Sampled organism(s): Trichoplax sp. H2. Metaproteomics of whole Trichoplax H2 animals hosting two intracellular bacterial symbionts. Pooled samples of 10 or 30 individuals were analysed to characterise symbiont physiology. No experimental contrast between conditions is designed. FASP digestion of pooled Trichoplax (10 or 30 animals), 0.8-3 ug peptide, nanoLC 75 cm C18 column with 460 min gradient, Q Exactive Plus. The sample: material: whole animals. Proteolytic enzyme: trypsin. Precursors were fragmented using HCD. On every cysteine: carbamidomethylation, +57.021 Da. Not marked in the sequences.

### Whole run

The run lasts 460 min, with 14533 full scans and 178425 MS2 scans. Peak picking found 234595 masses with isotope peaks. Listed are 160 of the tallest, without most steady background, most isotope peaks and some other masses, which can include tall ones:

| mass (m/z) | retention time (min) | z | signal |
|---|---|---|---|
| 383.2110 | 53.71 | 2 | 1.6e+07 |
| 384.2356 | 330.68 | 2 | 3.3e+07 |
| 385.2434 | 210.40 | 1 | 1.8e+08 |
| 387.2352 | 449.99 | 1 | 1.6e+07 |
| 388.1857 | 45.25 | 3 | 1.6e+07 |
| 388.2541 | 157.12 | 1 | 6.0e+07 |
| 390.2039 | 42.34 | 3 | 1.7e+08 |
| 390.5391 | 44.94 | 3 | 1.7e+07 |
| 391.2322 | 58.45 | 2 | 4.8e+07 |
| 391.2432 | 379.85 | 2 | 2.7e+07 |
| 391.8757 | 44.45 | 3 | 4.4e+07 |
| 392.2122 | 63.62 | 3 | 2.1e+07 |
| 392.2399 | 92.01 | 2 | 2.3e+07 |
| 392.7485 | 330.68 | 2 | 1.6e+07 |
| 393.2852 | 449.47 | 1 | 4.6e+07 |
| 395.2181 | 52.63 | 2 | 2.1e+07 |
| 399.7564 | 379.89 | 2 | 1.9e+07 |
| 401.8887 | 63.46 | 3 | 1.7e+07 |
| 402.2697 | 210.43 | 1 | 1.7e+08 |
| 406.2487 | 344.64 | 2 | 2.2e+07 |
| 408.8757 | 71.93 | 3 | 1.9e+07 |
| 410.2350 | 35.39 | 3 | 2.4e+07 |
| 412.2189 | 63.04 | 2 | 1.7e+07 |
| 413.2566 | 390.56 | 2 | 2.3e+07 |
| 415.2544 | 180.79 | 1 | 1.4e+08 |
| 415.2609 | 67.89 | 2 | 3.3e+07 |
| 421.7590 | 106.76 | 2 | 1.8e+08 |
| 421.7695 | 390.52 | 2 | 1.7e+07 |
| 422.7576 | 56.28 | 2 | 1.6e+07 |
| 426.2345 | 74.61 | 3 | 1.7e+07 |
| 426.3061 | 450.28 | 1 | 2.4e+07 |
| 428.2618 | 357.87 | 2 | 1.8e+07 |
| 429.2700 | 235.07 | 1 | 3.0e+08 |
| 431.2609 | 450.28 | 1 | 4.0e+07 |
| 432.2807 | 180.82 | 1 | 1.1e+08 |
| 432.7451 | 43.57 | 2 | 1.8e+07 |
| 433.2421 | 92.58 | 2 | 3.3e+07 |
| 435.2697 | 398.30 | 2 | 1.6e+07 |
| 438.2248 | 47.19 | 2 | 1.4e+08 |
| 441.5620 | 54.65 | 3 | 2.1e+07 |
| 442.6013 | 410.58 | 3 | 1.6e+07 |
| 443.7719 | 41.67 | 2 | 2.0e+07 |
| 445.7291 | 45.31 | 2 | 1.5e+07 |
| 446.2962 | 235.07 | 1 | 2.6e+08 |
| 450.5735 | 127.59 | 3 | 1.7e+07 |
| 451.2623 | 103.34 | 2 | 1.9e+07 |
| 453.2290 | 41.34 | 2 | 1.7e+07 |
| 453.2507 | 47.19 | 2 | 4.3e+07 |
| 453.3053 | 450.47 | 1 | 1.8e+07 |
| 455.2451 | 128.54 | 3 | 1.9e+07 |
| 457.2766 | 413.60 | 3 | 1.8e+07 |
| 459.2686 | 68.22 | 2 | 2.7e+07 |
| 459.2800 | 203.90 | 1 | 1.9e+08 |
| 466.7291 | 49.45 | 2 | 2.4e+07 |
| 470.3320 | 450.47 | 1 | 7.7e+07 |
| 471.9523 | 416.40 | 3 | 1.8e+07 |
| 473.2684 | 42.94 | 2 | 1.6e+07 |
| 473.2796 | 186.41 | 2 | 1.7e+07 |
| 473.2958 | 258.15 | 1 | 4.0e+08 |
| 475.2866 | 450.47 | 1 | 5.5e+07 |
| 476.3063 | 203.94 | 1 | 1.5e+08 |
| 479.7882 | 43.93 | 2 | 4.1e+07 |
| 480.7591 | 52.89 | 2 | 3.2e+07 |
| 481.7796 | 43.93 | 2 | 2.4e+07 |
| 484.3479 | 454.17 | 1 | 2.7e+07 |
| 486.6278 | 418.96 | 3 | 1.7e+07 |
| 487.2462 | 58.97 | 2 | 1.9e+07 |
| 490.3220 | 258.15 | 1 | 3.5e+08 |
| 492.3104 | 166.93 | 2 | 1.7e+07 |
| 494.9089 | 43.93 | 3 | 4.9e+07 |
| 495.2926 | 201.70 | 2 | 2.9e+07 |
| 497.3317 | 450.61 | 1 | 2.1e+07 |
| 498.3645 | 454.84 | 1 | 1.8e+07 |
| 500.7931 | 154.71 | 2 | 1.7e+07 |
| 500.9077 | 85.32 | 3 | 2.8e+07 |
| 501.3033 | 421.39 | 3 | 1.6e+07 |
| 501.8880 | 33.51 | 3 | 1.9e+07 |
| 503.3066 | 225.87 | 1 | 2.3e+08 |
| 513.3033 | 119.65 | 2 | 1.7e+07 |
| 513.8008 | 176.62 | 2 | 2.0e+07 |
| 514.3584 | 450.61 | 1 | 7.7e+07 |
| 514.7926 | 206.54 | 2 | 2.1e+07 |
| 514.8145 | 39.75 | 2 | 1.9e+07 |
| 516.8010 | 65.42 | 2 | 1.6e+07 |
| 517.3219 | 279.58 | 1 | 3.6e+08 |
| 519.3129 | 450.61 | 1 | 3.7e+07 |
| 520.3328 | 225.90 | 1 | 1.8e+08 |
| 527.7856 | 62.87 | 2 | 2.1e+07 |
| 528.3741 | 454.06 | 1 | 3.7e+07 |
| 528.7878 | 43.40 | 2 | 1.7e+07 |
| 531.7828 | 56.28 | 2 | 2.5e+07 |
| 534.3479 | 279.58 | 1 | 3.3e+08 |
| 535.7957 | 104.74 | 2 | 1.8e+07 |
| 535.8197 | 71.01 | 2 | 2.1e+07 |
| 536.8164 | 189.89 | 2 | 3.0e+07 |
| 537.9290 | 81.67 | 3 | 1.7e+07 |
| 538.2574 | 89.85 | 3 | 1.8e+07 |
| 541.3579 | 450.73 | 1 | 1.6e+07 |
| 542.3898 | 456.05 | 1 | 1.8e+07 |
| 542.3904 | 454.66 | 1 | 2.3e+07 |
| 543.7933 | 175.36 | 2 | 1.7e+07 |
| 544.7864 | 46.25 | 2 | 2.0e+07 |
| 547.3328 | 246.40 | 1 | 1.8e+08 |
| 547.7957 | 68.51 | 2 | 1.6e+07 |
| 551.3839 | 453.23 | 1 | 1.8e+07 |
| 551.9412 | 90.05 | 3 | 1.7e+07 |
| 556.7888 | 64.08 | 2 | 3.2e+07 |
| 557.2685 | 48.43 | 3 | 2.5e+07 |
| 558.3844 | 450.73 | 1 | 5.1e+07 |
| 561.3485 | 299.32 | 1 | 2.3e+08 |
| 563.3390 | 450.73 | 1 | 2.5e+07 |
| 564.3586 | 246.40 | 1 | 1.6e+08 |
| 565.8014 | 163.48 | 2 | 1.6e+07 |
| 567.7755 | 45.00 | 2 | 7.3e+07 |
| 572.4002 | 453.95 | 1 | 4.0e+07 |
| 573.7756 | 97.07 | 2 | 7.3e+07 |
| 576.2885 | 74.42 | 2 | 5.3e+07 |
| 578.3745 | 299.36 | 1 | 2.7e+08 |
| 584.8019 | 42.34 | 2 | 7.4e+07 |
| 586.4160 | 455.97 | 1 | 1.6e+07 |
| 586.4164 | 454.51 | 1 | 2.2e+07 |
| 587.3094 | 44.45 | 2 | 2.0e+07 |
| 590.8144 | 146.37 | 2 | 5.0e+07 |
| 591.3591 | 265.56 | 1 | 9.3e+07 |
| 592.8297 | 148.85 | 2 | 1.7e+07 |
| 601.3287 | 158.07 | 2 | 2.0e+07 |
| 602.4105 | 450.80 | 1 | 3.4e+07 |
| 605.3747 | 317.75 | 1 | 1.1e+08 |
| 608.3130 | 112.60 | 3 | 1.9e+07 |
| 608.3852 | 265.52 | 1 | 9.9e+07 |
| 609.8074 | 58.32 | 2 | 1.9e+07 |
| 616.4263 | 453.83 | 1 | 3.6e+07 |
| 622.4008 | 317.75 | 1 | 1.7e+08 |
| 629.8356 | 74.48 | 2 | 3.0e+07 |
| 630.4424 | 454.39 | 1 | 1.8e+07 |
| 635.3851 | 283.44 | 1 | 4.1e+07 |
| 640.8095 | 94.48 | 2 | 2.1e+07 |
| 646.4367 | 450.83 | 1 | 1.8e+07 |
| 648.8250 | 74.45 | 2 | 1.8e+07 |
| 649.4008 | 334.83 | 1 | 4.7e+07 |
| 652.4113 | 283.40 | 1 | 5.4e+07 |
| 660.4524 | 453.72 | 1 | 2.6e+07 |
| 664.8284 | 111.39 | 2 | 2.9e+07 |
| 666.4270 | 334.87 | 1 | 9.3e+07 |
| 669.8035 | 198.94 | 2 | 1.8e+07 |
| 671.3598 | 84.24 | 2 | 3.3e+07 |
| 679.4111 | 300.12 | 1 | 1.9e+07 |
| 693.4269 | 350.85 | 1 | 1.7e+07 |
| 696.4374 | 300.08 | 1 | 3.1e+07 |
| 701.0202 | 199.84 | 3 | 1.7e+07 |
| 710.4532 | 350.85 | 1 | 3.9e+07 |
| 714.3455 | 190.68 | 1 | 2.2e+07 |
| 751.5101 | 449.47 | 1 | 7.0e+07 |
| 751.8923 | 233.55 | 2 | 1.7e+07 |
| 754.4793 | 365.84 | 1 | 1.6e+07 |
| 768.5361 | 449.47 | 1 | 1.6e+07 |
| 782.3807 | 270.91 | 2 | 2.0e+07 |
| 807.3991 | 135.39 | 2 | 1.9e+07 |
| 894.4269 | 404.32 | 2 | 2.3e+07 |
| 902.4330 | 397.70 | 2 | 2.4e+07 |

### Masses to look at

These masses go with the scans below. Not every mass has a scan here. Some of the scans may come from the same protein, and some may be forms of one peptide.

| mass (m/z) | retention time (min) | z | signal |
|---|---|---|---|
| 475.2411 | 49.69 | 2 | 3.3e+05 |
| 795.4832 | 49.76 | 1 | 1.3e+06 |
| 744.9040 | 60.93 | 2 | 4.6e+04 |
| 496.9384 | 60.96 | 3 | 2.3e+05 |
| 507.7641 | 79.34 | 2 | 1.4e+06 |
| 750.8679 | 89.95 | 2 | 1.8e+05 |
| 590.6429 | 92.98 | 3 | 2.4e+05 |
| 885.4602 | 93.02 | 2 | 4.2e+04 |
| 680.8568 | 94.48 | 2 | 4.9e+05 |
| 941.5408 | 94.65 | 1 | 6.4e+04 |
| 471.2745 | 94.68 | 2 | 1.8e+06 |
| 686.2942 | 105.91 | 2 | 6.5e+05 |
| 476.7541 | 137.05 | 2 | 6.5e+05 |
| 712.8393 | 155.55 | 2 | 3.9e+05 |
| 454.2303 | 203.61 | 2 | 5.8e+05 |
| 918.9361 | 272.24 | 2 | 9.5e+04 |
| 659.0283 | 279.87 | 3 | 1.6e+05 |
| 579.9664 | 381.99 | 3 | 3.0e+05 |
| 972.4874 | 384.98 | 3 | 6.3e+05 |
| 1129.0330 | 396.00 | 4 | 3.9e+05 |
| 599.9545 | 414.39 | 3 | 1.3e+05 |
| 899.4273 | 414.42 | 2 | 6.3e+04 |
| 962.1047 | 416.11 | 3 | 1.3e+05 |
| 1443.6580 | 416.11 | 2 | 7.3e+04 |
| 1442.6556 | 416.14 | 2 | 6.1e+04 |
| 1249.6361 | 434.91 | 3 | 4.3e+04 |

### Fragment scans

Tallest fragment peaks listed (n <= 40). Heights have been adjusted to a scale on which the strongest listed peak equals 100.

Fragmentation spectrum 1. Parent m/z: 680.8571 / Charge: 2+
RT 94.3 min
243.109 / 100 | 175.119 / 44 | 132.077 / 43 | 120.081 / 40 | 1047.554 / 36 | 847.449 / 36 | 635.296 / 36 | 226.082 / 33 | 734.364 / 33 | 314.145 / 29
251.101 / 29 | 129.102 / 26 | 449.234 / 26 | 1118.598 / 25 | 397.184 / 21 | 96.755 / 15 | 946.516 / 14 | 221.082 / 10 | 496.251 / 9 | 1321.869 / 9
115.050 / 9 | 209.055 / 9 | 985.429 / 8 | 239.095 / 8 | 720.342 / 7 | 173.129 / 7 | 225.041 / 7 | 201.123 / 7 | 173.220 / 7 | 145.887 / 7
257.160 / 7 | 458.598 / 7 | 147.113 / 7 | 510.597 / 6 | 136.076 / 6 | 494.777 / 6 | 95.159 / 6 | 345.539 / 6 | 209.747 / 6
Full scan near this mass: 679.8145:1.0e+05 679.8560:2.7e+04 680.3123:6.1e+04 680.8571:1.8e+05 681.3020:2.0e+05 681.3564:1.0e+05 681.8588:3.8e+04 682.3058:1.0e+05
Identified fragments:
mz,ion
147.113,y1 +K
449.234,y5
635.296,y7 +GE
734.364,y8 +V
847.449,y9 +L
946.516,y10 +V
1047.554,y11 +T
1118.598,y12 +A
243.109,b2 +NQ
314.145,b3 +A
129.102,y1-H2O
226.082,b2-NH3
397.184,b4-H2O
496.251,b5-H2O
173.129,internal-TV-CO
201.123,internal-TV
Assignment: NQATVLVGETGSGK
Estimated confidence: high, 99%

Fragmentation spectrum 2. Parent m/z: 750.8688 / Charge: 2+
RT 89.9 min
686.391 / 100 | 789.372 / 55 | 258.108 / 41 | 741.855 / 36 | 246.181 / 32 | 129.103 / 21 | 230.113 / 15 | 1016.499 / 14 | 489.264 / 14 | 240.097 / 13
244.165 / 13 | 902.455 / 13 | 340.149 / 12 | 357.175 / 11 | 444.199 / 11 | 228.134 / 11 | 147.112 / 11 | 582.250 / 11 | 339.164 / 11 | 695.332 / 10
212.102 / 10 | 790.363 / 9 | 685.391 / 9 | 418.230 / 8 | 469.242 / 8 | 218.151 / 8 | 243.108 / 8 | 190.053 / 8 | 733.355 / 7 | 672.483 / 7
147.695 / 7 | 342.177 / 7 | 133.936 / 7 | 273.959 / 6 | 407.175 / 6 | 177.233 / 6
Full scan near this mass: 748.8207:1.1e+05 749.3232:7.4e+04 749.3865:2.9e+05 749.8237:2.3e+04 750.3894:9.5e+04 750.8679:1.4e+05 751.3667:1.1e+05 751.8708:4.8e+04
Identified fragments:
mz,ion
147.112,y1 +K
246.181,y2 +V
418.230,y4 +GD
489.264,y5 +A
789.372,y8 +GNE
902.455,y9 +L
1016.499,y10 +N
258.108,b2 +QE
357.175,b3 +V
129.103,y1-H2O
240.097,b2-H2O
339.164,b3-H2O
340.149,b3-NH3
582.250,b5-NH3
695.332,b6-NH3
230.113,a2
741.855,p-H2O++
228.134,internal-VQ
243.108,internal-QN
342.177,internal-VQN
Assignment: QEVQNLGNEAGDVK
Estimated confidence: high, 99%

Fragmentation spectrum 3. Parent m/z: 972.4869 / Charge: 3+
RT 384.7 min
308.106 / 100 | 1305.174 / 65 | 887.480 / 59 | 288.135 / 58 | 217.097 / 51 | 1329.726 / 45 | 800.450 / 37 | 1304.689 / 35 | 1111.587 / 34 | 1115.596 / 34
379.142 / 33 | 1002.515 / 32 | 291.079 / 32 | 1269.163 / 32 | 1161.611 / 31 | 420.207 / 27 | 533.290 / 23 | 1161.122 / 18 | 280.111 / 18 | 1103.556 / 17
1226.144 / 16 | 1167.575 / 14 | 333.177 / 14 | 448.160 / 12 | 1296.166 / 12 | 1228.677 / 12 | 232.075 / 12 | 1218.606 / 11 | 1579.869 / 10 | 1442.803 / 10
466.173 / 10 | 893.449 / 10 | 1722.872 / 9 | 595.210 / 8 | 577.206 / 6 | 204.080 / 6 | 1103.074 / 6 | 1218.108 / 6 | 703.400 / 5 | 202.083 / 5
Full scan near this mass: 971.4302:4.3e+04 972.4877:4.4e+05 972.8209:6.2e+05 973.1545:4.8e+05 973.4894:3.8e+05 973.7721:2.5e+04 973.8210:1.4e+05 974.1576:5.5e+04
Identified fragments:
mz,ion
333.177,y3 +GEK
420.207,y4 +S
533.290,y5 +L
703.400,y7 +GI
800.450,y8 +P
887.480,y9 +S
1002.515,y10 +D
1115.596,y11 +I
1228.677,y12 +I
1329.726,y13 +T
1442.803,y14 +I
1579.869,y15 +H
1111.587,y21++
1161.122,y22++ +V
1269.163,y24++ +SE
1304.689,y25++ +A
308.106,b2 +FC
379.142,b3 +A
466.173,b4 +S
595.210,b5 +E
1103.074,y21-NH3++
1296.166,y25-NH3++
448.160,b4-H2O
577.206,b5-H2O
280.111,a2
202.083,internal-NS
204.080,internal-CA-CO
232.075,internal-CA
Assignment: FCASEVNSNVLDHITIIDSPGILSGEK
Estimated confidence: high, 99%

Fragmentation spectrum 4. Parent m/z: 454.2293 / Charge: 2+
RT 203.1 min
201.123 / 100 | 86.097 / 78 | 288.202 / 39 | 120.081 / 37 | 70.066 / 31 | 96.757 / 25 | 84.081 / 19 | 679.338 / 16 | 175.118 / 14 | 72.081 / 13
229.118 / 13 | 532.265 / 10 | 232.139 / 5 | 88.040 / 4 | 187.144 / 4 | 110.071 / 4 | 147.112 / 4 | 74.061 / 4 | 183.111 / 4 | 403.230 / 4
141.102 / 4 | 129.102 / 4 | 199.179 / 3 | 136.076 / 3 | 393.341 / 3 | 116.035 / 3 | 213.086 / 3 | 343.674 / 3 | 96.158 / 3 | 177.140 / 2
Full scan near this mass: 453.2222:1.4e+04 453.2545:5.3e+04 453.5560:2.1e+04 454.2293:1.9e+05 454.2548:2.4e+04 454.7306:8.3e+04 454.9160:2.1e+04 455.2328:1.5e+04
Identified fragments:
mz,ion
175.118,y1 +R
288.202,y2 +I
403.230,y3 +D
532.265,y4 +E
679.338,y5 +F
229.118,b2 +DL
88.040,a1
201.123,a2
86.097,immonium L/I
120.081,immonium F
Assignment: DLFEDIR
Estimated confidence: high, 99%

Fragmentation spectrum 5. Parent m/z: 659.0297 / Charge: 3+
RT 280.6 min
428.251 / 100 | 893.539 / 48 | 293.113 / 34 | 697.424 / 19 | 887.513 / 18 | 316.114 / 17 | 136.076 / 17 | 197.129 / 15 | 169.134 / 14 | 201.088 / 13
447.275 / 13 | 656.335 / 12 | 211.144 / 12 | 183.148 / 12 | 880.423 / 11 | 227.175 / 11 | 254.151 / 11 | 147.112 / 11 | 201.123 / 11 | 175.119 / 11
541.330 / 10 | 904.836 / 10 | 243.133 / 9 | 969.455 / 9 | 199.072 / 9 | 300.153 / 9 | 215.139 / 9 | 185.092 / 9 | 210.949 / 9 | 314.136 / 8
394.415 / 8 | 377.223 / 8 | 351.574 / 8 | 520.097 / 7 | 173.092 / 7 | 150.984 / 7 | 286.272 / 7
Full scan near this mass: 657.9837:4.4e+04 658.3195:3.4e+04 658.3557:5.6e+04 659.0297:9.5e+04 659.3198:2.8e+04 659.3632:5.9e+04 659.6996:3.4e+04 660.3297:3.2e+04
Identified fragments:
mz,ion
147.112,y1 +K
428.251,y4 +PPS
541.330,y5 +I
697.424,y7 +GV
893.539,y9 +PV
447.275,y9++
243.133,b2 +LE
300.153,b3 +G
656.335,b6 +QDL
969.455,b9 +PSE
215.139,a2
169.134,internal-PV-CO
183.148,internal-LP-CO
185.092,internal-PS
197.129,internal-PV
211.144,internal-LP
254.151,internal-PVG
314.136,internal-PSE
Assignment: LEGQDLPSELPVGVIPPSK
Estimated confidence: high, 99%

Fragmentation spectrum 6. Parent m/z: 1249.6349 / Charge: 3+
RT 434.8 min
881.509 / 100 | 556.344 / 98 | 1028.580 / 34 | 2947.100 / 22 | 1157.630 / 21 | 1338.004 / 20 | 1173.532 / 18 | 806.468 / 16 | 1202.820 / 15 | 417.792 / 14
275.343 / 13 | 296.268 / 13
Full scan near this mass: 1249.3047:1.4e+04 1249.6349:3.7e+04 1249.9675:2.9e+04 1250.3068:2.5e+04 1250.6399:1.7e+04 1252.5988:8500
Identified fragments:
mz,ion
556.344,y5
881.509,y8 +PLD
1028.580,y9 +F
1157.630,y10 +E
Assignment: ALELLNYLGALNDDGDLTDLGSLMAEFPLDPQLAK selected as M+1
Estimated confidence: low, 55%

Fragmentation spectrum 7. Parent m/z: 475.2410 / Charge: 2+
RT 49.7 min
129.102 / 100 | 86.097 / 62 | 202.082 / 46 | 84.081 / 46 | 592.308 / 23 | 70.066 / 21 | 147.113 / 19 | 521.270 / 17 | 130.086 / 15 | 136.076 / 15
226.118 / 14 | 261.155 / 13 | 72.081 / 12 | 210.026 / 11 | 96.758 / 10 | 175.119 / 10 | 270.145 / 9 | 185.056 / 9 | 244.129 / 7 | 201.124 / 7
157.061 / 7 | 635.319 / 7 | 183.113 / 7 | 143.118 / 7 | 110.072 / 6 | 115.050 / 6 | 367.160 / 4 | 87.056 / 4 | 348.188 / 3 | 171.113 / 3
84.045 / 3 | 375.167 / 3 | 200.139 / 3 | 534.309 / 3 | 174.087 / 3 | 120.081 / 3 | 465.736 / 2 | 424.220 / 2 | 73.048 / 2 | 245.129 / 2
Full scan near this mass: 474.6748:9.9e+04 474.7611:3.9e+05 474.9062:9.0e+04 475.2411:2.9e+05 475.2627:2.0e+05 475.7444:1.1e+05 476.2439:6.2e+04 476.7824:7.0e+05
Identified fragments:
mz,ion
147.113,y1 +K
261.155,y2 +N
424.220,y3 +Y
521.270,y4 +P
635.319,y5 +N
202.082,b2 +SN
129.102,y1-H2O
130.086,y1-NH3
244.129,y2-NH3
185.056,b2-NH3
174.087,a2
375.167,internal-NPY
70.066,immonium P
84.081,immonium K-NH3
86.097,immonium L/I
87.056,immonium N
136.076,immonium Y
Assignment: SNINPYNK
Estimated confidence: high, 98%

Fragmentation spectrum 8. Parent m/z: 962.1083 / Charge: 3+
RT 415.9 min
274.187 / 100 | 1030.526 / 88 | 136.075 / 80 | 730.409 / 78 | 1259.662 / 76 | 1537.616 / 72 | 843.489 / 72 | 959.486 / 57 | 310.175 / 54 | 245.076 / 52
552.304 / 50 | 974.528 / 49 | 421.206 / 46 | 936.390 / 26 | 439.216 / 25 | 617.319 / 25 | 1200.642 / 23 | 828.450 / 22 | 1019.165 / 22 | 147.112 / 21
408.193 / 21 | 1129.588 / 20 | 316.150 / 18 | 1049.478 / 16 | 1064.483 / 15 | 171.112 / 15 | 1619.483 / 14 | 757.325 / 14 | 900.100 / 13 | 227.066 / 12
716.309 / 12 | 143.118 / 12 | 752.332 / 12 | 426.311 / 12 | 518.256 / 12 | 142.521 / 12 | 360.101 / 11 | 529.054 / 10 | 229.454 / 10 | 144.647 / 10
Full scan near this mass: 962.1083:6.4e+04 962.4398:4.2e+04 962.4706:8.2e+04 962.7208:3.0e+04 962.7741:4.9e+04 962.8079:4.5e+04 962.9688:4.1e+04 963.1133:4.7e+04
Identified fragments:
mz,ion
147.112,y1 +K
310.175,y2 +Y
439.216,y3 +E
552.304,y4 +I
828.450,y6 +YL
959.486,y7 +M
1030.526,y8 +A
1129.588,y9 +V
1200.642,y10 +A
316.150,b3 +LSD
716.309,b7
936.390,b9 +GY
1049.478,b10 +L
1537.616,b14
421.206,y3-H2O
143.118,internal-AV-CO
171.112,internal-AV
227.066,internal-DE-H2O
245.076,internal-DE
360.101,internal-DED
408.193,internal-MYL
136.075,immonium Y
Assignment: LSDLDGDGYLDEDEFAVAMYLIEYK
Estimated confidence: high, 99%

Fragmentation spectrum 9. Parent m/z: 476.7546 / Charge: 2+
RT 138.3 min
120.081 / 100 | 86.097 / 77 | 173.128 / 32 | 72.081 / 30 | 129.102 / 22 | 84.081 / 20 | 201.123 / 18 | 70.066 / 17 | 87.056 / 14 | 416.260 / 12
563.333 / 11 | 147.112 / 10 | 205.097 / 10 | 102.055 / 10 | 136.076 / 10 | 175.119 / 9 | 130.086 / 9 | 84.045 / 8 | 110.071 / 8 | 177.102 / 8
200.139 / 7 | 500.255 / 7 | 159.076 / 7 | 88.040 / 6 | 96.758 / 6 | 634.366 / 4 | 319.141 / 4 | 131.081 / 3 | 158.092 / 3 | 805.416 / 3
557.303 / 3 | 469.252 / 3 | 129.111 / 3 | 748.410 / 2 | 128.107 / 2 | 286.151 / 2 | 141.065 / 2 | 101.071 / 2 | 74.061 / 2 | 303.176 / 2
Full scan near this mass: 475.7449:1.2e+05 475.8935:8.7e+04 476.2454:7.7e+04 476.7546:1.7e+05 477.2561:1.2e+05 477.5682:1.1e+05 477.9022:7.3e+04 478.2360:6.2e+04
Identified fragments:
mz,ion
175.119,y1 +R
303.176,y2 +Q
416.260,y3 +L
563.333,y4 +F
634.366,y5 +A
748.410,y6 +N
205.097,b2 +FG
319.141,b3 +N
158.092,y1-NH3
286.151,y2-NH3
177.102,a2
84.045,immonium Q-NH3
86.097,immonium L/I
87.056,immonium N
101.071,immonium Q
120.081,immonium F
Assignment: FGNAFLQR
Estimated confidence: high, 99%

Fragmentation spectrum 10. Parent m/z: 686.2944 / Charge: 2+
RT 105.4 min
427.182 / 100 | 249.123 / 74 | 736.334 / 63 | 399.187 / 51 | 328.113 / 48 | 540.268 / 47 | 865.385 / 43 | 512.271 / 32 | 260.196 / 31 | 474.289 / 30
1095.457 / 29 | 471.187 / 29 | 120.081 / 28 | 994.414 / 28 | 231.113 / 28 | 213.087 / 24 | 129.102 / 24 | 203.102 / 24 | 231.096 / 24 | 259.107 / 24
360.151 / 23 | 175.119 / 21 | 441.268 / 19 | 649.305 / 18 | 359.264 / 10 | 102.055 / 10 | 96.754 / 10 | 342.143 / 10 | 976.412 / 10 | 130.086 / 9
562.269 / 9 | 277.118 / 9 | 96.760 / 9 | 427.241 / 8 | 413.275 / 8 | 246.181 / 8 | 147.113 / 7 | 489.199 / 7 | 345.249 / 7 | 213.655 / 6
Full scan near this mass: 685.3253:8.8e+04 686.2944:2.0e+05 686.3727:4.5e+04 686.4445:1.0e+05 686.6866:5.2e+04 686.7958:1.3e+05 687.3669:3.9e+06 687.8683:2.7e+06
Identified fragments:
mz,ion
175.119,y1 +R
562.269,y4 +SNW
649.305,y5 +S
736.334,y6 +S
865.385,y7 +E
994.414,y8 +E
1095.457,y9 +T
277.118,b2 +EF
976.412,y8-H2O
259.107,b2-H2O
360.151,b3-H2O
489.199,b4-H2O
102.055,a1
249.123,a2
120.081,immonium F
Assignment: EFTEESSSNWR
Estimated confidence: high, 99%

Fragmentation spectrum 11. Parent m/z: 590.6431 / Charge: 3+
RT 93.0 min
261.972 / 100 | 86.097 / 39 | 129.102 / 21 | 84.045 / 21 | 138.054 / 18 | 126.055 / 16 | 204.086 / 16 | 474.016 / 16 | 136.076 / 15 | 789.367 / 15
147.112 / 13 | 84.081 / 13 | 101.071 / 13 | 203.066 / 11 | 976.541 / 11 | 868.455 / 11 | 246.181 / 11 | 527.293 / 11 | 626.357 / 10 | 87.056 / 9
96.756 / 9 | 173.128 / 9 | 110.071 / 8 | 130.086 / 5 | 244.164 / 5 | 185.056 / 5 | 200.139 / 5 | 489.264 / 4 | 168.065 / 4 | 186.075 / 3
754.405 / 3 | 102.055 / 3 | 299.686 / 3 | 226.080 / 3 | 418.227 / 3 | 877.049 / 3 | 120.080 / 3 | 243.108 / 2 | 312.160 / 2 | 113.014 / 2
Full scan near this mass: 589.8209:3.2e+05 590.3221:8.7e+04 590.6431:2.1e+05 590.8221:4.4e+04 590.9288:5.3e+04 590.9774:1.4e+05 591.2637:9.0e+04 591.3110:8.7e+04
Compared with scan 2, the neutral mass is about 269.18 Da heavier. Recurring here: that scan's y1, y2, y4, y5 and y8. Shifted by that mass: that scan's b2 to 527.293 (b4 here), b3 to 626.357 (b5 here).
Identified fragments:
mz,ion
147.112,y1 +K
246.181,y2 +V
418.227,y4 +GD
489.264,y5 +A
789.367,y8 +GNE
527.293,b4
626.357,b5 +V
754.405,b6 +Q
868.455,b7 +N
129.102,y1-H2O
130.086,y1-NH3
84.045,immonium E-H2O
84.081,immonium K-NH3
86.097,immonium L/I
87.056,immonium N
101.071,immonium Q
102.055,immonium E
Assignment: IRQEVQNLGNEAGDVK
Estimated confidence: high, 99%

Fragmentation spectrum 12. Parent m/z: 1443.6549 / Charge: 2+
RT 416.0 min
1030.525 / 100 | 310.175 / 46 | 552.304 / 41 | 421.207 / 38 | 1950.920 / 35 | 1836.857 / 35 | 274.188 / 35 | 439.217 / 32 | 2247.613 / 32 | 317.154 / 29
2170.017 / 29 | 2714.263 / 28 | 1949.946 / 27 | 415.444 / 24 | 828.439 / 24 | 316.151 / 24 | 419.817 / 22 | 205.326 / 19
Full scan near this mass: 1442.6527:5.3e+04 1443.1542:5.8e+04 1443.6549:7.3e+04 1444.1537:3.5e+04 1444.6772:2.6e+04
Identified fragments:
mz,ion
310.175,y2 +YK
439.217,y3 +E
552.304,y4 +I
828.439,y6 +YL
1030.525,y8 +AM
316.151,b3 +LSD
421.207,y3-H2O
Assignment: LSDLDGDGYLDEDEFAVAMYLIEYK selected as M+2
Estimated confidence: fairly high, 90%

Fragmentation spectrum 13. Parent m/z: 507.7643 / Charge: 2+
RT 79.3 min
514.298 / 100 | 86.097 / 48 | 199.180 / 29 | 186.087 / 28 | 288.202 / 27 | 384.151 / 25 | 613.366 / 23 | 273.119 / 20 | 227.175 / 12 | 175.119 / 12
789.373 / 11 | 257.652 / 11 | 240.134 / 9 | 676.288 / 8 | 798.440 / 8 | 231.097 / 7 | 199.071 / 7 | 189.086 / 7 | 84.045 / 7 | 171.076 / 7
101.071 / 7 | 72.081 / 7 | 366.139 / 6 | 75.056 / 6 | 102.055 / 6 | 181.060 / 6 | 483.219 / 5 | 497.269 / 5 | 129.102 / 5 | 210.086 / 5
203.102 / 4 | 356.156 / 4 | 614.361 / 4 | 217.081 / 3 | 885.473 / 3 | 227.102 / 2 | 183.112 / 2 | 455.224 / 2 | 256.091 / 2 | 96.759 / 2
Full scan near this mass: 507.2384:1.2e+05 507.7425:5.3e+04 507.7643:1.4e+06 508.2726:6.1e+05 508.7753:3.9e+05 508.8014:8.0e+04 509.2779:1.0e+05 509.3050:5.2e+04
Identified fragments:
mz,ion
175.119,y1 +R
288.202,y2 +I
514.298,y4 +PE
257.652,y4++
613.366,y5 +V
798.440,y7 +GQ
885.473,y8 +S
217.081,b2 +ES
497.269,y4-NH3
199.071,b2-H2O
256.091,b3-H2O
384.151,b4-H2O
483.219,b5-H2O
102.055,a1
189.086,a2
186.087,internal-GQ
227.102,internal-PE
273.119,internal-SGQ
72.081,immonium V
84.045,immonium E-H2O
86.097,immonium L/I
101.071,immonium Q
Assignment: ESGQVPEIR
Estimated confidence: high, 99%

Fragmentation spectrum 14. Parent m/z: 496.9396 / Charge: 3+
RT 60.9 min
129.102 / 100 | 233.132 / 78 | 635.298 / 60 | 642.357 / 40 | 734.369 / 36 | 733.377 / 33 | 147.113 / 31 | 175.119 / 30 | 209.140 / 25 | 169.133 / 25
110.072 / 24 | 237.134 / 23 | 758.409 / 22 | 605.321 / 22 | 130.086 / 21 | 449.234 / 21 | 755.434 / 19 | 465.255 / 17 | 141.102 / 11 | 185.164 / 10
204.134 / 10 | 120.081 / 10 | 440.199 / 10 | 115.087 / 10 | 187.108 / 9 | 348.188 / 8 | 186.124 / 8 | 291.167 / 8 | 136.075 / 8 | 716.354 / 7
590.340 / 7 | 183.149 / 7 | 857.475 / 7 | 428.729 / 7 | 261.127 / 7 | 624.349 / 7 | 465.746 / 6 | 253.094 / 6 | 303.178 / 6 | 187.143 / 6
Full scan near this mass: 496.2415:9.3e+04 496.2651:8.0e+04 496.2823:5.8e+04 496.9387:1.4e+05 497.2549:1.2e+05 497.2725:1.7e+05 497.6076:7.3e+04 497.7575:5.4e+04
Compared with scan 1, this peptide measures about 128.10 Da heavier. Recurring here: that scan's y1, y5, y7 and y8.
Identified fragments:
mz,ion
147.113,y1 +K
204.134,y2 +G
291.167,y3 +S
348.188,y4 +G
449.234,y5 +T
635.298,y7 +GE
734.369,y8 +V
642.357,b6
755.434,b7 +L
129.102,y1-H2O
130.086,y1-NH3
186.124,y2-H2O
187.108,y2-NH3
716.354,y8-H2O
465.255,y10-NH3++
624.349,b6-H2O
Assignment: KNQATVLVGETGSGK
Estimated confidence: high, 99%

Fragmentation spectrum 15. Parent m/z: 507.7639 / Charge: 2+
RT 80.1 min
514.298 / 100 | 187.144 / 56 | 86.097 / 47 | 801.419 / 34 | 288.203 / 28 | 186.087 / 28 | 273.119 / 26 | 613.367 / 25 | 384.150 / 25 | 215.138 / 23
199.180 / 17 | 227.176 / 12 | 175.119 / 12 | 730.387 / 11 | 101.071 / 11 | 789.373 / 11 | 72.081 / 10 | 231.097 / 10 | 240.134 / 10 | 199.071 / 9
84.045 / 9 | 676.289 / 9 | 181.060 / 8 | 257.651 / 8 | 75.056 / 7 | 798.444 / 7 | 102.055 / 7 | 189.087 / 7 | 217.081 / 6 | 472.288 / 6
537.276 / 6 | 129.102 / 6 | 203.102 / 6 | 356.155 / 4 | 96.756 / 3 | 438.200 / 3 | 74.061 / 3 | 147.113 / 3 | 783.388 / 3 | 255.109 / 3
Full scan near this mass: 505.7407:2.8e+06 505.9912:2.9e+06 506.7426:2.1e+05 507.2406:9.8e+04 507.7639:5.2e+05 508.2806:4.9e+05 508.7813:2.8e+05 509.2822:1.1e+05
Same precursor as scan 13. The peaks in common include that scan's b2, y1, y2, y4, y4++, y5 and y7.
Identified fragments:
mz,ion
175.119,y1 +R
288.203,y2 +I
514.298,y4 +PE
257.651,y4++
613.367,y5 +V
798.444,y7 +GQ
217.081,b2 +ES
199.071,b2-H2O
384.150,b4-H2O
102.055,a1
189.087,a2
186.087,internal-GQ
255.109,internal-SGQ-H2O
273.119,internal-SGQ
72.081,immonium V
84.045,immonium E-H2O
86.097,immonium L/I
101.071,immonium Q
Assignment: ESGQVPEIR
Estimated confidence: high, 99%

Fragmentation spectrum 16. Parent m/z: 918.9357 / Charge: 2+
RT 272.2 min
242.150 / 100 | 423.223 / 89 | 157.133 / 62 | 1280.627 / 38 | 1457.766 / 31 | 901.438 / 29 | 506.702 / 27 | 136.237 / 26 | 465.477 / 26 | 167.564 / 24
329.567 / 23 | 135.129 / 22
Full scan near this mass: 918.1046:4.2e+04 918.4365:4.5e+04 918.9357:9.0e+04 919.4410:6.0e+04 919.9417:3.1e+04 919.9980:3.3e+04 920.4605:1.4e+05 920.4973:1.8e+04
Identified fragments:
mz,ion
423.223,y3 +FEK
1280.627,y11
242.150,b3 +ALG
157.133,a2
Assignment: ALGADEGGETDWVIFEK
Estimated confidence: low, 60%

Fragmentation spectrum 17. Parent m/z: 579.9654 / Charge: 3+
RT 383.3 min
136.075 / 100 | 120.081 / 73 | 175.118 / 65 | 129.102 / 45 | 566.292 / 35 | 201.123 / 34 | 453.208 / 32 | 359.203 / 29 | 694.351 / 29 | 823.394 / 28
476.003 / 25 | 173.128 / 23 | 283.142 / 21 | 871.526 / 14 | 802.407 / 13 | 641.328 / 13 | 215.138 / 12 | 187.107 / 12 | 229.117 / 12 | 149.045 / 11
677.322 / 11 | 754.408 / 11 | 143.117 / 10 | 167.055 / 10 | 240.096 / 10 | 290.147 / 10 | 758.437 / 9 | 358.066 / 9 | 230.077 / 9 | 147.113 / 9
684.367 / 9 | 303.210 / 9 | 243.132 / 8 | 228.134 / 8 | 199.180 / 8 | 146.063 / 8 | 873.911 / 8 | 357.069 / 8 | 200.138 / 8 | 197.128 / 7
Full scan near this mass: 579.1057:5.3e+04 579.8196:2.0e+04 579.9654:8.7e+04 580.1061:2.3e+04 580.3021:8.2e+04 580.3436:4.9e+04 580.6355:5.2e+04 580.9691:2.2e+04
Identified fragments:
mz,ion
175.118,y1 +R
290.147,y2 +D
453.208,y3 +Y
566.292,y4 +I
694.351,y5 +Q
823.394,y6 +E
802.407,b7
677.322,y5-NH3
136.075,immonium Y
Assignment: KMSLIDNLEQIYDR
Estimated confidence: high, 99%

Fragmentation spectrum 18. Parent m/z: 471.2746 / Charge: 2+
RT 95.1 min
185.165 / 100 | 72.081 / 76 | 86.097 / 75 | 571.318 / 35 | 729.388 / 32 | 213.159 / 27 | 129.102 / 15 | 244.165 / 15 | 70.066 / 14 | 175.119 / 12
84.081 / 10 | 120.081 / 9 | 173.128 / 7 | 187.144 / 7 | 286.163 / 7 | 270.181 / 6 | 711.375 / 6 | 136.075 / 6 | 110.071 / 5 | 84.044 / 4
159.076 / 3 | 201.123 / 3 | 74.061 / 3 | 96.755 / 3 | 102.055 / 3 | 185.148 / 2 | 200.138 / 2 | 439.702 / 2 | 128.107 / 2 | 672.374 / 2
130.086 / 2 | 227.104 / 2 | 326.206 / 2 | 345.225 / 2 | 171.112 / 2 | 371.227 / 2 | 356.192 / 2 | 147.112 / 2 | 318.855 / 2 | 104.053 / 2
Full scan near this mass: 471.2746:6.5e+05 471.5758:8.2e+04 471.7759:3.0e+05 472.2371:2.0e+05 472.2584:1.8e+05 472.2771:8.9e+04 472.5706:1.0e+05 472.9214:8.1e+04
Identified fragments:
mz,ion
175.119,y1 +R
345.225,y3 +VA
571.318,y5 +PE
286.163,y5++
729.388,y7 +GT
213.159,b2 +VL
270.181,b3 +G
371.227,b4 +T
711.375,y7-H2O
356.192,y7-H2O++
185.165,a2
159.076,internal-GT
171.112,internal-LG
227.104,internal-PE
70.066,immonium P
72.081,immonium V
74.061,immonium T
84.044,immonium E-H2O
86.097,immonium L/I
102.055,immonium E
Assignment: VLGTPEVAR
Estimated confidence: high, 99%

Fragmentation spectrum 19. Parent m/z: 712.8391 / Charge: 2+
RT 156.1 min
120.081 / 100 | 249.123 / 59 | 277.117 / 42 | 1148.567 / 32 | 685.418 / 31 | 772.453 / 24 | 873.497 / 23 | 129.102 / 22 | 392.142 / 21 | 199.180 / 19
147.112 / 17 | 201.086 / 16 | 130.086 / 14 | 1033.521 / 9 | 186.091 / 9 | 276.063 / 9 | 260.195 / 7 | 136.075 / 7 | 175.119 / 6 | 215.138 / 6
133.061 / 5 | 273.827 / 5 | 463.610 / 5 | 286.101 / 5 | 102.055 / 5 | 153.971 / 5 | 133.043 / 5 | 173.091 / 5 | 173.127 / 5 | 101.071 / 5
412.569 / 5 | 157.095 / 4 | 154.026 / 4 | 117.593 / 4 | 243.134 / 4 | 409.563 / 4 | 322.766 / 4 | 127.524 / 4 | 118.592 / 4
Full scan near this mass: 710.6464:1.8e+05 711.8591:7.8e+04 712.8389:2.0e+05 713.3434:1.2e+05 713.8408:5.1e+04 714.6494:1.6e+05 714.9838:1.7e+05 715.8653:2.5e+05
Identified fragments:
mz,ion
147.112,y1 +K
260.195,y2 +L
685.418,y6
772.453,y7 +S
873.497,y8 +T
1033.521,y9 +C
1148.567,y10 +D
277.117,b2 +FE
392.142,b3 +D
129.102,y1-H2O
130.086,y1-NH3
249.123,a2
215.138,internal-TL
276.063,internal-DC
102.055,immonium E
120.081,immonium F
133.043,immonium C(cam)
Assignment: FEDCTSPNTLLK
Estimated confidence: high, 99%

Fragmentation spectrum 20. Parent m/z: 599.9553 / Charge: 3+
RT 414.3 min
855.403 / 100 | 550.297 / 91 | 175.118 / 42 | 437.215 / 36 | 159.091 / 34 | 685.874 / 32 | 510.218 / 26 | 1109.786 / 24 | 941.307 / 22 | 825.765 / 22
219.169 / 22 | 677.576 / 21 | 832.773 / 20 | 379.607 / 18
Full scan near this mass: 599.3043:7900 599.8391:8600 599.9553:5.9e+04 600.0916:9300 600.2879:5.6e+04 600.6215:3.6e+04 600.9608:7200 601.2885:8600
Identified fragments:
mz,ion
175.118,y1 +R
437.215,y3 +FD
550.297,y4 +I
855.403,y7 +SSM
159.091,immonium W
Assignment: TNAVEEWISSMIFDR
Estimated confidence: fairly high, 90%

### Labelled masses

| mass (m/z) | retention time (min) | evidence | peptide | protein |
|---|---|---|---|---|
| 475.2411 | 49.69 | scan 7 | SNINPYNK | RNA helicase (B3SBV6) |
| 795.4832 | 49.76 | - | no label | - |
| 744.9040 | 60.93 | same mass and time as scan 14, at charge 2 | KNQATVLVGETGSGK | RNA helicase (B3SBV6) |
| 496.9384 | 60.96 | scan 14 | KNQATVLVGETGSGK | RNA helicase (B3SBV6) |
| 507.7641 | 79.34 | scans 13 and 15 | ESGQVPEIR | HMG box domain-containing protein (B3S6M5) |
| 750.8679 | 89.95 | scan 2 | QEVQNLGNEAGDVK | RNA helicase (B3SBV6) |
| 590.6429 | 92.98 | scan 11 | IRQEVQNLGNEAGDVK | RNA helicase (B3SBV6) |
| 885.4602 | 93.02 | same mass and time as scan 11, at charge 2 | IRQEVQNLGNEAGDVK | RNA helicase (B3SBV6) |
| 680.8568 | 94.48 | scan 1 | NQATVLVGETGSGK | RNA helicase (B3SBV6) |
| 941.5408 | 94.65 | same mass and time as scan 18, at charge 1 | VLGTPEVAR | Uncharacterized protein (B3RLI5) |
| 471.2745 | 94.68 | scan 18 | VLGTPEVAR | Uncharacterized protein (B3RLI5) |
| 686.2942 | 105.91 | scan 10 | EFTEESSSNWR | HMG box domain-containing protein (B3S6M5) |
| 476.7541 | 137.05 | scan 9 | FGNAFLQR | Uncharacterized protein (B3RLI5) |
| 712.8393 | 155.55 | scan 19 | FEDCTSPNTLLK | RNA helicase (B3SBV6) |
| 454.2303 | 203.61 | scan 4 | DLFEDIR | Uncharacterized protein (B3RLI5) |
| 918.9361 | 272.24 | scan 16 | ALGADEGGETDWVIFEK (uncertain) | Uncharacterized protein (B3RLI5), if the peptide is right |
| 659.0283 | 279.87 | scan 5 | LEGQDLPSELPVGVIPPSK | Uncharacterized protein (B3RLI5) |
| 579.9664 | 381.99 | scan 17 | KMSLIDNLEQIYDR | Uncharacterized protein (B3RLI5) |
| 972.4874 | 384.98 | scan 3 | FCASEVNSNVLDHITIIDSPGILSGEK | Uncharacterized protein (B3RLI5) |
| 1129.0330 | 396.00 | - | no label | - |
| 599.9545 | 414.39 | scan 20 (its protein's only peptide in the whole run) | TNAVEEWISSMIFDR | 1-alkyl-2-acetylglycerophosphocholine esterase (B3S293) (rests on one peptide) |
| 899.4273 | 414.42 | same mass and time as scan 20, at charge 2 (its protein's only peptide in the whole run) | TNAVEEWISSMIFDR | 1-alkyl-2-acetylglycerophosphocholine esterase (B3S293) (rests on one peptide) |
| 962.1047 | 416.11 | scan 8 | LSDLDGDGYLDEDEFAVAMYLIEYK | Uncharacterized protein (B3RLI5) |
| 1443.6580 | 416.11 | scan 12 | LSDLDGDGYLDEDEFAVAMYLIEYK selected as M+2 | Uncharacterized protein (B3RLI5) |
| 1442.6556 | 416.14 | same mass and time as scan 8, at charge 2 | LSDLDGDGYLDEDEFAVAMYLIEYK | Uncharacterized protein (B3RLI5) |
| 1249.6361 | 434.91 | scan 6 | ALELLNYLGALNDDGDLTDLGSLMAEFPLDPQLAK selected as M+1 (uncertain) | RNA helicase (B3SBV6), if the peptide is right |

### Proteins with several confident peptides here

- Scans 1, 2, 7, 11, 14 and 19: 6 peptides of RNA helicase (TRIADDRAFT_61750, B3SBV6, Trichoplax adhaerens). These scans cover residues 45-52, 84-98, 162-173 and 258-273 of its 679 residues. Scan 6 may belong here too.
- Scans 3, 4, 5, 8, 9, 12, 17 and 18: 7 peptides of Uncharacterized protein (TRIADDRAFT_18691, B3RLI5, Trichoplax adhaerens). These scans cover residues 126-160, 241-249, 275-281, 326-339 and 485-528 of its 538 residues. Scan 16 may belong here too.
- Scans 10, 13 and 15: 2 peptides of HMG box domain-containing protein (TRIADDRAFT_59858, B3S6M5, Trichoplax adhaerens). These scans cover residues 59-78 of its 206 residues.